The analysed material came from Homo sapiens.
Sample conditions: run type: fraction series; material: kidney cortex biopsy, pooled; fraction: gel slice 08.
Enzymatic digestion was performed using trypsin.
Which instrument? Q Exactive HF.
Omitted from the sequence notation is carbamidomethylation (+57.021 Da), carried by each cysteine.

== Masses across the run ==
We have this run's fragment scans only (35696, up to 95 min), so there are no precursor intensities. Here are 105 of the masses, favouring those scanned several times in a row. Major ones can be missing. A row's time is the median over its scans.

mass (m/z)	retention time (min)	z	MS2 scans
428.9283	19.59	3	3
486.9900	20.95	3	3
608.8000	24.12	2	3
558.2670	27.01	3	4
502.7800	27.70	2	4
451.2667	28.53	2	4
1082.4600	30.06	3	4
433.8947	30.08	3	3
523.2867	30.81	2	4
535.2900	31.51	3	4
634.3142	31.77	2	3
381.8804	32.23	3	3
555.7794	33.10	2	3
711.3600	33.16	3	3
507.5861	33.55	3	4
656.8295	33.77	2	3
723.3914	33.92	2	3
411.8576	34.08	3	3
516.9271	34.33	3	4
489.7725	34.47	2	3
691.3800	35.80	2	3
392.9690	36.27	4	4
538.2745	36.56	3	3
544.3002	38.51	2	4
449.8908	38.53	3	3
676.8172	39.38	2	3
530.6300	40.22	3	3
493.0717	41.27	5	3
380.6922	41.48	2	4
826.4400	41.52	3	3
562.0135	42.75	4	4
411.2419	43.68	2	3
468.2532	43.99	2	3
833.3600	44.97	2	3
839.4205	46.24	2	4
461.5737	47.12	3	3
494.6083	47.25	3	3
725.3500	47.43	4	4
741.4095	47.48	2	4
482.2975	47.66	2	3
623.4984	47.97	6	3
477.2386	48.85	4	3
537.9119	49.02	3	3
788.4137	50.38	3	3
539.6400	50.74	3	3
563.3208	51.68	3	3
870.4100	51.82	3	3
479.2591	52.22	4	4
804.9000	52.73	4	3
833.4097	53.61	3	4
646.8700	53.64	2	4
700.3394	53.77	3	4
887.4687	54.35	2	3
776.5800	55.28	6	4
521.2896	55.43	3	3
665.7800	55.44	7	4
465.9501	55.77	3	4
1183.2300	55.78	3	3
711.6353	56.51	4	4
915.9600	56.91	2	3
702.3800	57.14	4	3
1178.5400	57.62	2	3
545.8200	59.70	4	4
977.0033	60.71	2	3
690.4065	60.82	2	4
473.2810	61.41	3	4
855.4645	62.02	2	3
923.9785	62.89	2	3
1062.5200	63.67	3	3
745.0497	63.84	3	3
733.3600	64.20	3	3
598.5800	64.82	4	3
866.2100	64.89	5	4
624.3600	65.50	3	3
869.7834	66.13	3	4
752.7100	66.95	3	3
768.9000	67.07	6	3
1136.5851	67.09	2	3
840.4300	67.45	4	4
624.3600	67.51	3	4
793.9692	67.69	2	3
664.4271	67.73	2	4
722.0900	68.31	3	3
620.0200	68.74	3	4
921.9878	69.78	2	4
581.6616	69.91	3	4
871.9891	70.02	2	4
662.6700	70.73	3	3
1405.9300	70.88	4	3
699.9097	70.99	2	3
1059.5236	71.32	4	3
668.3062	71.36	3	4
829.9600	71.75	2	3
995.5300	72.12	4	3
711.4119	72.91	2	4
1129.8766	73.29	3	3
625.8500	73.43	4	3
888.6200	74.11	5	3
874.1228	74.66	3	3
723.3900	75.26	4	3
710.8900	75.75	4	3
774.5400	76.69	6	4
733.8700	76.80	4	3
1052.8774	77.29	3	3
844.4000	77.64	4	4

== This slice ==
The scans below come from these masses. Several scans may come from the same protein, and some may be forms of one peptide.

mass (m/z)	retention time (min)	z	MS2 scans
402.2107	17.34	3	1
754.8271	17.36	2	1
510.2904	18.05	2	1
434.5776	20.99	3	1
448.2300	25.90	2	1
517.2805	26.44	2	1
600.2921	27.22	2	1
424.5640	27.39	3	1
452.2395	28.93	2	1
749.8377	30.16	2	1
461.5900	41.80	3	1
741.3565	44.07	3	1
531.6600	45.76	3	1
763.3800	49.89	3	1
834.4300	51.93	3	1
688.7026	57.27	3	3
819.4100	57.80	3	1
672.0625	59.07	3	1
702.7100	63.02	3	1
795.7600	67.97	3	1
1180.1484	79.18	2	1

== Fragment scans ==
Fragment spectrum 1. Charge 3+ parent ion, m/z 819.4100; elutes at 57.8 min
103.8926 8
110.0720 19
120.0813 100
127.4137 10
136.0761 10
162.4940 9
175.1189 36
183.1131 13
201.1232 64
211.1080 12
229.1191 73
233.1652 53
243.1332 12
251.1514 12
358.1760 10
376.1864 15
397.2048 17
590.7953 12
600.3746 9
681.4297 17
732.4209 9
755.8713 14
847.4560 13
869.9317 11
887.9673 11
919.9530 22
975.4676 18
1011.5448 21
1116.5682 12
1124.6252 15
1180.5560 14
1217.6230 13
Match: no reliable match

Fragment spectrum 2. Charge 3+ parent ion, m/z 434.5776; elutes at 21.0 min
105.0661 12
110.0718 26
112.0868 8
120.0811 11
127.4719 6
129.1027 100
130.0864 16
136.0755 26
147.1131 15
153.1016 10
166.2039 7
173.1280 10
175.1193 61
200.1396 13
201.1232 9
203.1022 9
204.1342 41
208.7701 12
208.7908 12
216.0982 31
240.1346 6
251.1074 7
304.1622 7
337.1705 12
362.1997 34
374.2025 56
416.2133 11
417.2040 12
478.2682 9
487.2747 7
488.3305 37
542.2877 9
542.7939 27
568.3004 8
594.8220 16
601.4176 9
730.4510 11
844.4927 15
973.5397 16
Match: ISQENEIGKKR - secure
Peak annotations: y1 = 175.1193, y4 = 488.3305, y9-NH3²⁺ = 542.7939, y10²⁺ = 594.8220, y8 = 973.5397, y7 = 844.4927, y6 = 730.4510, a2 = 173.1280, y5 = 601.4176, y8-H2O²⁺ = 478.2682, b2 = 201.1232, imm(R-NH3) = 112.0868, y8²⁺ = 487.2747

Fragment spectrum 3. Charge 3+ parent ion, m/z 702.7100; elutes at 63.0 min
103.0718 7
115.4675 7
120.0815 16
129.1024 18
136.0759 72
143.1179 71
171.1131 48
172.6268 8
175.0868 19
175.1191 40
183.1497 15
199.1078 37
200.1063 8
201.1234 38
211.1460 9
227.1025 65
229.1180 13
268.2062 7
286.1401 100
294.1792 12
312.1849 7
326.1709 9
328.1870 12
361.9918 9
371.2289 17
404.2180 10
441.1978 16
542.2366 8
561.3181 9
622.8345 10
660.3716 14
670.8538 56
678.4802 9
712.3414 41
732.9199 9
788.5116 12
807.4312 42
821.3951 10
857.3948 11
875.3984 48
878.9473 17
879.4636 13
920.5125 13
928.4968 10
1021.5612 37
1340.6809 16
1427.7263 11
Match: [Acetyl]-HSQFIGYPITLFVEKER - uncertain
Peak annotations: imm(Y) = 136.0759, b7 = 875.3984, y6 = 807.4312, b6 = 712.3414, y1 = 175.1191, y8 = 1021.5612, imm(F) = 120.0815, y5 = 660.3716, y7 = 920.5125, b7-H2O = 857.3948, y6²⁺ = 404.2180, b4 = 542.2366

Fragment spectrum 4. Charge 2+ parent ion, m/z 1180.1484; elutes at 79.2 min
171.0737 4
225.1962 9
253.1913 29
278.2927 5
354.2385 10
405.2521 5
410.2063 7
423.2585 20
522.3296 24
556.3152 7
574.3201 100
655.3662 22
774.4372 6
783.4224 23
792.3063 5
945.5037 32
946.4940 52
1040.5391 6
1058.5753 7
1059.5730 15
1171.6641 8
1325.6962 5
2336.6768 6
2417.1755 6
Match: [Delta:H(2)C(2)]-ILTSVDQYLELIGNSLPGTTAK - probable
Peak annotations: y6 = 574.3201, b8 = 946.4940, y10 = 945.5037, b2 = 253.1913, b5-H2O = 522.3296, b7 = 783.4224, b6 = 655.3662, b4-H2O = 423.2585, b9 = 1059.5730, b3 = 354.2385, a2 = 225.1962, y12 = 1171.6641, y6-H2O = 556.3152, y11 = 1058.5753, y8 = 774.4372

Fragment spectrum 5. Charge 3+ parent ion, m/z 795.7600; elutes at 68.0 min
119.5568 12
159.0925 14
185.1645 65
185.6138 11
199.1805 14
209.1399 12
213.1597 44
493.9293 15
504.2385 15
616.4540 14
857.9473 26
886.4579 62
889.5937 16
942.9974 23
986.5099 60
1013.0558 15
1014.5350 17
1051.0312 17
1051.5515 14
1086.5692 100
Match: VLAESLGPLRENPFMLLEAER selected as M+1 - probable
Peak annotations: y19²⁺ = 1086.5692, a2 = 185.1645, y15²⁺ = 886.4579, y17²⁺ = 986.5099, b2 = 213.1597, y14²⁺ = 857.9473, y16²⁺ = 942.9974, y18²⁺ = 1051.0312, y4 = 504.2385

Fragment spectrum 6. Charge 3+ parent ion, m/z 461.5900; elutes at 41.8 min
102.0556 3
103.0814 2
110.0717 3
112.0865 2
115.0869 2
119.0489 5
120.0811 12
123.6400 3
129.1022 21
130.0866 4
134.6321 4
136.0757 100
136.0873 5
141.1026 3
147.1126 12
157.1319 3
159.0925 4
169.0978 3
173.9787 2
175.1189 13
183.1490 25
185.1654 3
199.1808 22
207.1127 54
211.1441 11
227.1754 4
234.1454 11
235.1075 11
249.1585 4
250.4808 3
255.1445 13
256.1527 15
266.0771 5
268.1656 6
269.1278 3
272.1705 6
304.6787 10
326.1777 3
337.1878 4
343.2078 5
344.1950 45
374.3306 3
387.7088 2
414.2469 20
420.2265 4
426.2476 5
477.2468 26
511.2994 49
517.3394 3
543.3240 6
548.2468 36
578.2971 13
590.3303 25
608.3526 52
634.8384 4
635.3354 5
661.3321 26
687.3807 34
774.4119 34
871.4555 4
Match: LLERFDPPAAPR selected as M+1 - secure
Peak annotations: y6 = 608.3526, y5 = 511.2994, int. ERFD = 548.2468, b6 = 774.4119, a2 = 199.1808, y4 = 414.2469, y5²⁺ = 256.1527, y10²⁺ = 578.2971, y1 = 175.1189, y2-NH3 = 255.1445, imm(F) = 120.0811, y6²⁺ = 304.6787, y2 = 272.1705, y11²⁺ isotope = 635.3354, y3 = 343.2078, b7 = 871.4555, b2 = 227.1754, y11²⁺ = 634.8384, int. PPAA = 337.1878, imm(E) = 102.0556, y3-NH3 = 326.1777, b6²⁺ = 387.7088, imm(R-NH3) = 112.0865

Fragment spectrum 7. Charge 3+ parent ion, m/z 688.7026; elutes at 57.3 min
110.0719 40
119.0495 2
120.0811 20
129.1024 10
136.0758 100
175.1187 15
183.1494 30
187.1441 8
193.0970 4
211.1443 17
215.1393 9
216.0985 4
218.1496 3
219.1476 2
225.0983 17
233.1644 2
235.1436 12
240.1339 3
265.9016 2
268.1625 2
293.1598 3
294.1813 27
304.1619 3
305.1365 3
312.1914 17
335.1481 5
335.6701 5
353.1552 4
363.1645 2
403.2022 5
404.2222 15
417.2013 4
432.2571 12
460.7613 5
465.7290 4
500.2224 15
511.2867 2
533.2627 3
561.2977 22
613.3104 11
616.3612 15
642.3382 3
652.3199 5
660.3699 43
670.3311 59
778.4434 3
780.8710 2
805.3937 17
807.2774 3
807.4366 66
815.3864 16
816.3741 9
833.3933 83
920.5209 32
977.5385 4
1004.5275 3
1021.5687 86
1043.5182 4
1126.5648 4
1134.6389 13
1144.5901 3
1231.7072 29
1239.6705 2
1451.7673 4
Match: HSQFIGYPITLFVEKER - secure
Peak annotations: imm(Y) = 136.0758, y8 = 1021.5687, b7 = 833.3933, y6 = 807.4366, b6 = 670.3311, y5 = 660.3699, imm(H) = 110.0719, y7 = 920.5209, int. PI-CO = 183.1494, y10 = 1231.7072, int. PIT-H2O = 294.1813, y4 = 561.2977, imm(F) = 120.0811, b2 = 225.0983, int. PI = 211.1443, int. PIT = 312.1914, b7-H2O = 815.3864, b4 = 500.2224, y1 = 175.1187, y10²⁺ = 616.3612, y6²⁺ = 404.2222, y9 = 1134.6389, y3 = 432.2571, b5 = 613.3104, b7-NH3 = 816.3741, int. IT = 215.1393, int. IT-CO = 187.1441, b6²⁺ = 335.6701, y7²⁺ = 460.7613, b6-H2O = 652.3199, b3-H2O = 335.1481, b3 = 353.1552, b9 = 1043.5182, b7²⁺ = 417.2013, int. SQ = 216.0985, b10-H2O = 1126.5648, b8²⁺ = 465.7290, y2 = 304.1619, b10 = 1144.5901, y8-NH3 = 1004.5275, a6 = 642.3382, y8²⁺ = 511.2867, b11-H2O = 1239.6705, int. SQF = 363.1645

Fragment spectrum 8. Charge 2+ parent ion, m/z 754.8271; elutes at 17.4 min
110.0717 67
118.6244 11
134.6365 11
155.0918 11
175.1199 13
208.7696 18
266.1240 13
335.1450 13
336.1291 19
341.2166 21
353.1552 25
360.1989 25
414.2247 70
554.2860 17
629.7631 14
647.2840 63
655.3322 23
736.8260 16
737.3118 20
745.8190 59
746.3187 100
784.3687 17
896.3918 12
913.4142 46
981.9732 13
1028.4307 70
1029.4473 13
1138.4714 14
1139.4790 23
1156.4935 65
Match: QSHQDEETGHGQR - secure
Peak annotations: parent-NH3²⁺ = 746.3187, y9 = 1028.4307, imm(H) = 110.0717, y10 = 1156.4935, y11²⁺ = 647.2840, parent-H2O²⁺ = 745.8190, y8 = 913.4142, y3 = 360.1989, b3 = 353.1552, y6 = 655.3322, y10-NH3 = 1139.4790, b3-NH3 = 336.1291, y7 = 784.3687, y5 = 554.2860, y10-H2O = 1138.4714, y1 = 175.1199, b3-H2O = 335.1450, int. HQ = 266.1240, y8-NH3 = 896.3918

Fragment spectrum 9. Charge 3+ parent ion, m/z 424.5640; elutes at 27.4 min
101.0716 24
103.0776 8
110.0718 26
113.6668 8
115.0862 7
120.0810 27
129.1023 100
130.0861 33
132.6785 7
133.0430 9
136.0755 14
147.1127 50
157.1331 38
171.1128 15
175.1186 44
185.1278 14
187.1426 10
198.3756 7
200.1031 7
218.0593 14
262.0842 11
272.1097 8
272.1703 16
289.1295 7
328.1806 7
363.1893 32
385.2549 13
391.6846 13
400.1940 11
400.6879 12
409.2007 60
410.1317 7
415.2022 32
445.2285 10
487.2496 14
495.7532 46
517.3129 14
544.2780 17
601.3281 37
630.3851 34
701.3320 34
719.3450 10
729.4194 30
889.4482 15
Match: LAPTCKSELPR - secure
Peak annotations: y8²⁺ = 495.7532, y1 = 175.1186, a2 = 157.1331, y5 = 601.3281, y9³⁺ = 363.1893, y6 = 729.4194, y9²⁺ = 544.2780, y2 = 272.1703, y7 = 889.4482, b2 = 185.1278, y3 = 385.2549, y7²⁺ = 445.2285, imm(C(cam)) = 133.0430

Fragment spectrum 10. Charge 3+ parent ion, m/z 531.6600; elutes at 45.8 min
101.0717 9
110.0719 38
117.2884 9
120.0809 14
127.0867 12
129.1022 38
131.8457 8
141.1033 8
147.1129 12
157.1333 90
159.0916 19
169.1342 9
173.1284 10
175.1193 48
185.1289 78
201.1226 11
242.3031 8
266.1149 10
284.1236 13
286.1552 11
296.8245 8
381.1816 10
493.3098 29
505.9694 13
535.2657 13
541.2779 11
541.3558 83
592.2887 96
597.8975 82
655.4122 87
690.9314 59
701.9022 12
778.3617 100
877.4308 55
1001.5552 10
Match: none found

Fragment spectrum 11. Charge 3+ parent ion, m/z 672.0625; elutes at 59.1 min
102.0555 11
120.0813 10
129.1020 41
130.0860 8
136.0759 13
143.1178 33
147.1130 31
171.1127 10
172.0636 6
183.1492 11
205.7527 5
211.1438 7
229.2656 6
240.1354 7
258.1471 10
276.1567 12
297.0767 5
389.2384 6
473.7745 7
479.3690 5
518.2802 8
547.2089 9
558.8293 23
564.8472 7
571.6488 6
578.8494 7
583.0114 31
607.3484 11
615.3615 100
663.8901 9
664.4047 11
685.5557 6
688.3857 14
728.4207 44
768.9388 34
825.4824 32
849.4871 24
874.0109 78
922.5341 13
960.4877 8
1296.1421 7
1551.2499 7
Match: GIPPLSLRPANPLGIEIEK - secure
Peak annotations: y17³⁺ = 615.3615, y16²⁺ = 874.0109, y1-H2O = 129.1020, y14²⁺ = 768.9388, a2 = 143.1178, y15²⁺ = 825.4824, y16³⁺ = 583.0114, y1 = 147.1130, b11²⁺ = 558.8293, y6 = 688.3857, y17²⁺ = 922.5341, y2 = 276.1567, imm(E) = 102.0555, int. IP-CO = 183.1492, b2 = 171.1127, y2-H2O = 258.1471, y1-NH3 = 130.0860, y4 = 518.2802, int. IP = 211.1438, y3 = 389.2384

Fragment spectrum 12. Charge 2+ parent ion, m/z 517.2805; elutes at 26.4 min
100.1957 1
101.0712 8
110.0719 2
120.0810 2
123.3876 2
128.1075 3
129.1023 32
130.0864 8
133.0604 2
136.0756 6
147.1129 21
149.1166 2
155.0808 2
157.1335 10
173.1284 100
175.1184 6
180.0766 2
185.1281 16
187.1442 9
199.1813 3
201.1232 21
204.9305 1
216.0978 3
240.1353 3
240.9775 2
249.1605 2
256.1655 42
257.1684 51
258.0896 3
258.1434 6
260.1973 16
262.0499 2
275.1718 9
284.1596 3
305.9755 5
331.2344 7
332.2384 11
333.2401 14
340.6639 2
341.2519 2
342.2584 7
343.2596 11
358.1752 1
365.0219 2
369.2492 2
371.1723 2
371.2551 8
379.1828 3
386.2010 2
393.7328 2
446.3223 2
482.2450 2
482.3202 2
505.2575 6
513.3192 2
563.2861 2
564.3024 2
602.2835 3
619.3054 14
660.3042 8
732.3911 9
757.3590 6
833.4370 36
Match: TVTINTEQK - secure
Peak annotations: a2 = 173.1284, y7 = 833.4370, y1-H2O = 129.1023, y1 = 147.1129, b2 = 201.1232, y5 = 619.3054, y6 = 732.3911, y2 = 275.1718, imm(Q) = 101.0712, y1-NH3 = 130.0864, y4 = 505.2575, y2-NH3 = 258.1434, b3-H2O = 284.1596, y5-NH3 = 602.2835, int. NT = 216.0978, y3-H2O = 386.2010

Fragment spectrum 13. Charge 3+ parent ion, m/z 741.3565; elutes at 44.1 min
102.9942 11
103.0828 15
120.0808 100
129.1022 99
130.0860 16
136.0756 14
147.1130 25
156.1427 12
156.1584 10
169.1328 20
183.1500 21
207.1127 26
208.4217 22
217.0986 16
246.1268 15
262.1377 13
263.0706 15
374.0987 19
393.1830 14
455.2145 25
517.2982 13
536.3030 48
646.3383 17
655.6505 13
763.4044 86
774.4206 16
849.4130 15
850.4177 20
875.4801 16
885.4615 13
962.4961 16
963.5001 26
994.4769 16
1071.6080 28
Match: FSEM[Oxidation]DAPLEDPVTKEEIQK - probable
Peak annotations: imm(F) = 120.0808, y1-H2O = 129.1022, y13²⁺ = 763.4044, y9²⁺ = 536.3030, y9 = 1071.6080, a2 = 207.1127, y1 = 147.1130, int. PLED = 455.2145, y5 = 646.3383, y17²⁺ = 994.4769, y6 = 774.4206, y7 = 875.4801, y1-NH3 = 130.0860, b2-H2O = 217.0986, int. M[Oxidation]D = 263.0706, y4 = 517.2982

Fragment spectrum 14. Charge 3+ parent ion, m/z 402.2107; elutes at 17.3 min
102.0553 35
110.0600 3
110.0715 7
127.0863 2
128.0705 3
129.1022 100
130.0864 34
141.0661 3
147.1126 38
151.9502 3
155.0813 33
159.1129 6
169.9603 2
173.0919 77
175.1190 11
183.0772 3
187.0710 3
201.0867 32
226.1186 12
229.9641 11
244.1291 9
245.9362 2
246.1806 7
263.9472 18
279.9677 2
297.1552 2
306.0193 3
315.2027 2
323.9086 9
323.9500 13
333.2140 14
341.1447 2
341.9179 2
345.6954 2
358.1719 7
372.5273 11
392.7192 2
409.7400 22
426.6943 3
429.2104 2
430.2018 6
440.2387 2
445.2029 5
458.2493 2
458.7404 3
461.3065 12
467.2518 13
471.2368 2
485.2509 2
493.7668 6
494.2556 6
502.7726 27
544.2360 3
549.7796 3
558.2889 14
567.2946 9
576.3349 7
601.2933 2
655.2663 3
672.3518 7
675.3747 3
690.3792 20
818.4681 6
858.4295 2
Match: AEADKNDKSVK - secure
Peak annotations: y1-H2O = 129.1022, a2 = 173.0919, y1 = 147.1126, imm(E) = 102.0553, y1-NH3 = 130.0864, b2 = 201.0867, y9²⁺ = 502.7726, y7²⁺ = 409.7400, y6 = 690.3792, y10-H2O²⁺ = 558.2889, y3 = 333.2140, y8²⁺ = 467.2518, y4 = 461.3065, y10²⁺ = 567.2946, a3 = 244.1291, int. DKN = 358.1719, y2 = 246.1806, y5 = 576.3349, y7 = 818.4681, y9-NH3²⁺ = 494.2556, y9-H2O²⁺ = 493.7668, int. NDKS = 445.2029, int. AD = 187.0710, y8-NH3²⁺ = 458.7404, b2-H2O = 183.0772, int. ADKN = 429.2104, y8-H2O²⁺ = 458.2493, y3-H2O = 315.2027, y6²⁺ = 345.6954

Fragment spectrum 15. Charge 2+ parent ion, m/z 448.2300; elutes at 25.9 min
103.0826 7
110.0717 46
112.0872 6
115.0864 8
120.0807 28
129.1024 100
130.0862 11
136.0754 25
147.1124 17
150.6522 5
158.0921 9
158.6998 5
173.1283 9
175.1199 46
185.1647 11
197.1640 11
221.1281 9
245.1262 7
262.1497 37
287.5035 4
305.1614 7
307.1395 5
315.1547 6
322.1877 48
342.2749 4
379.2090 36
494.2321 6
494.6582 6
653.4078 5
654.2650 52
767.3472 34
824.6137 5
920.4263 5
Match: KICDGFR - probable
Peak annotations: y5 = 654.2650, y2 = 322.1877, y1 = 175.1199, y3 = 379.2090, y6 = 767.3472, imm(F) = 120.0807, y1-NH3 = 158.0921, y2-NH3 = 305.1614, y4 = 494.2321, imm(R-NH3) = 112.0872

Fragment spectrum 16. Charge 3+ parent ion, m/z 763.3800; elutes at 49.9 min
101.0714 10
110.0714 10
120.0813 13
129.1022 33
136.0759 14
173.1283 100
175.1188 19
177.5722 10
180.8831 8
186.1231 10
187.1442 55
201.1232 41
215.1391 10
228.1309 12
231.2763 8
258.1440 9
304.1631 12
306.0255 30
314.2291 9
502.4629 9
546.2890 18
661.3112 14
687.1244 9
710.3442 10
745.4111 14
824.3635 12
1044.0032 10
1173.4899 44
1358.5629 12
Match: TVTINTEQKVSDFYDIEER selected as M+1 - probable
Peak annotations: a2 = 173.1283, int. TI-CO = 187.1442, y9 = 1173.4899, b2 = 201.1232, y1 = 175.1188, y4 = 546.2890, y5 = 661.3112, imm(Y) = 136.0759, imm(F) = 120.0813, y2 = 304.1631, y6 = 824.3635, imm(Q) = 101.0714, y17²⁺ = 1044.0032, int. TI = 215.1391

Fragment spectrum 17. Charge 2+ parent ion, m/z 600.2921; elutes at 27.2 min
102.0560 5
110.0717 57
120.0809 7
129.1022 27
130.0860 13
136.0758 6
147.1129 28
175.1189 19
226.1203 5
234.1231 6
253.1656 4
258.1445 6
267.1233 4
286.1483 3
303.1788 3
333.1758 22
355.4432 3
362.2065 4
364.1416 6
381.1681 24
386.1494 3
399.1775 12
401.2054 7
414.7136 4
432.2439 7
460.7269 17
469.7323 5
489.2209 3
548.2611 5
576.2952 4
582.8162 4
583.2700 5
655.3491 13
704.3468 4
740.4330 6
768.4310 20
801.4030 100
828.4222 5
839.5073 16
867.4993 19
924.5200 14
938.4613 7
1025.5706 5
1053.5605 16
Match: NFHPQCLQR - secure
Peak annotations: y6 = 801.4030, imm(H) = 110.0717, b3-H2O = 381.1681, y1 = 175.1189, b3 = 399.1775, y6²⁺ = 401.2054, y7 = 938.4613, imm(F) = 120.0809, a2 = 234.1231, y7²⁺ = 469.7323, int. PQ = 226.1203, y4 = 576.2952, y5 = 704.3468, int. PQC = 386.1494, y2 = 303.1788, y2-NH3 = 286.1483
Further peaks fit a co-eluting peptide: LREQQLVGEK (2+), giving y1 = 147.1129, y3 = 333.1758, y4 = 432.2439, b5 = 655.3491, b6 = 768.4310, b7 = 867.4993, b8 = 924.5200

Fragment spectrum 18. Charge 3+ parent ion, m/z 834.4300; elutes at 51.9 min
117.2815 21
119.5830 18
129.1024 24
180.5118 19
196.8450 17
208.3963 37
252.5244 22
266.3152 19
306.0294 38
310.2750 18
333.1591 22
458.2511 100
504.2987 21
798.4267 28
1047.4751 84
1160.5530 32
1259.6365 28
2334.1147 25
Match: RVTFPSDEDIVSGAVEPKDPWR selected as M+1 - probable
Peak annotations: y3 = 458.2511, b9 = 1047.4751, b10 = 1160.5530, y6 = 798.4267, b11 = 1259.6365, b4 = 504.2987

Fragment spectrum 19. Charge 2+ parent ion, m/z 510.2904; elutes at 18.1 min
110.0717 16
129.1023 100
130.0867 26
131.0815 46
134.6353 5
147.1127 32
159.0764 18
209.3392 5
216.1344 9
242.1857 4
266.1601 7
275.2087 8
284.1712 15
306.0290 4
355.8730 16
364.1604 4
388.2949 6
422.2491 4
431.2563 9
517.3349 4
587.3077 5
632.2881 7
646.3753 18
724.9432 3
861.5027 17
Match: SASKEELKK - secure
Peak annotations: y1-H2O = 129.1023, a2 = 131.0815, y1 = 147.1127, y1-NH3 = 130.0867, b2 = 159.0764, y5 = 646.3753, y7 = 861.5027, int. SK = 216.1344, y7²⁺ = 431.2563, y2 = 275.2087, b6 = 632.2881, y3 = 388.2949, y4 = 517.3349, y7-H2O²⁺ = 422.2491, int. LK = 242.1857

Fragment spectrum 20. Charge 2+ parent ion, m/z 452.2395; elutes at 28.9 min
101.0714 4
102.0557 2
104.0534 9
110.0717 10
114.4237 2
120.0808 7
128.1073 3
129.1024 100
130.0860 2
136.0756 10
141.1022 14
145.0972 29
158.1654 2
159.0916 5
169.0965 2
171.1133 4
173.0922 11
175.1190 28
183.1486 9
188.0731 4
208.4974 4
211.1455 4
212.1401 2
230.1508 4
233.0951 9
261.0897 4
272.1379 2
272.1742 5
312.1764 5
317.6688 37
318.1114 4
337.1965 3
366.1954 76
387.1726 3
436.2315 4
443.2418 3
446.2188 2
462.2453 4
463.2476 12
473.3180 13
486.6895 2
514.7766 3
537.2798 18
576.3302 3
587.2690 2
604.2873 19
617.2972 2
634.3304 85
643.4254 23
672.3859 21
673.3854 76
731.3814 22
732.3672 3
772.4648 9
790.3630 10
Match: TAPPTFNR - secure
Peak annotations: y5 = 634.3304, y6²⁺ = 366.1954, y5²⁺ = 317.6688, a2 = 145.0972, y1 = 175.1190, y6 = 731.3814, y4 = 537.2798, int. AP-CO = 141.1022, b2 = 173.0922, imm(F) = 120.0808, y3 = 436.2315, int. AP = 169.0965, y2-NH3 = 272.1379

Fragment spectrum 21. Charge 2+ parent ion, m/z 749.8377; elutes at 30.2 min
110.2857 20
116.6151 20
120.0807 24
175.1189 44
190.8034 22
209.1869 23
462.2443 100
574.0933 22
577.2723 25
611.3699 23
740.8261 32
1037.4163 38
Match: GSSFQSGRDDTWR - probable
Peak annotations: y3 = 462.2443, y1 = 175.1189, b10 = 1037.4163, parent-H2O²⁺ = 740.8261, y4 = 577.2723, imm(F) = 120.0807

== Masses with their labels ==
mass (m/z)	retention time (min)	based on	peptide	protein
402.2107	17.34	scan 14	AEADKNDKSVK	HSP90AA1
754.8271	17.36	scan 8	QSHQDEETGHGQR	HRC
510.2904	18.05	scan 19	SASKEELKK	MYLK
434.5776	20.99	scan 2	ISQENEIGKKR	NBN
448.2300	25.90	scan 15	KICDGFR	ATP6V0A4
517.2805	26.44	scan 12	TVTINTEQK	MYLK
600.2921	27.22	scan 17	NFHPQCLQR	SLCO4C1
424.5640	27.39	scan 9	LAPTCKSELPR	NIBAN2
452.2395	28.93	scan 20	TAPPTFNR	ATP6V0A4
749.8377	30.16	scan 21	GSSFQSGRDDTWR	EXOC2
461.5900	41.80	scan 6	LLERFDPPAAPR selected as M+1	TPRN
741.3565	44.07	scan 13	FSEM[Oxidation]DAPLEDPVTKEEIQK	ATP6V0A4
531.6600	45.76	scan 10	unlabelled	-
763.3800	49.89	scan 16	TVTINTEQKVSDFYDIEER selected as M+1	MYLK
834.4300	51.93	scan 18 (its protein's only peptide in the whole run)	RVTFPSDEDIVSGAVEPKDPWR selected as M+1	PPP1R37 (rests on one peptide)
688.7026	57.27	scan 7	HSQFIGYPITLFVEKER	HSP90AA1
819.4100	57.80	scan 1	unlabelled	-
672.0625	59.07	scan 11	GIPPLSLRPANPLGIEIEK	EXOC2
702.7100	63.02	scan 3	[Acetyl]-HSQFIGYPITLFVEKER (only a guess)	HSP90AA1, if the peptide is right
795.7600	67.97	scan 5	VLAESLGPLRENPFMLLEAER selected as M+1	TPRN
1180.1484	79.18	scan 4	[Delta:H(2)C(2)]-ILTSVDQYLELIGNSLPGTTAK	NIBAN2

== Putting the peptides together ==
- Scans 4 and 9: 2 peptides of Protein Niban 2 (NIBAN2, Q96TA1). These scans cover residues 124-145 and 508-518 of its 746 residues.
- Scans 5 and 6: 2 peptides of Taperin (TPRN, Q4KMQ1). These scans cover residues 48-68 and 136-147 of its 711 residues.
- Scans 7 and 14: 2 peptides of Heat shock protein HSP 90-alpha (HSP90AA1, P07900). These scans cover residues 210-226 and 650-660 of its 732 residues. Scan 3 may belong here too.
- Scans 11 and 21: 2 peptides of Exocyst complex component 2 (EXOC2, Q96KP1). These scans cover residues 123-141 and 430-442 of its 924 residues.
- Scans 12, 16 and 19: 3 peptides of Myosin light chain kinase, smooth muscle (MYLK, Q15746). These scans cover residues 1061-1069 and 1451-1469 of its 1914 residues.
- Scans 13, 15 and 20: 3 peptides of V-type proton ATPase 116 kDa subunit a 4 (ATP6V0A4, Q9HBG4). These scans cover residues 201-219, 237-243 and 361-368 of its 840 residues.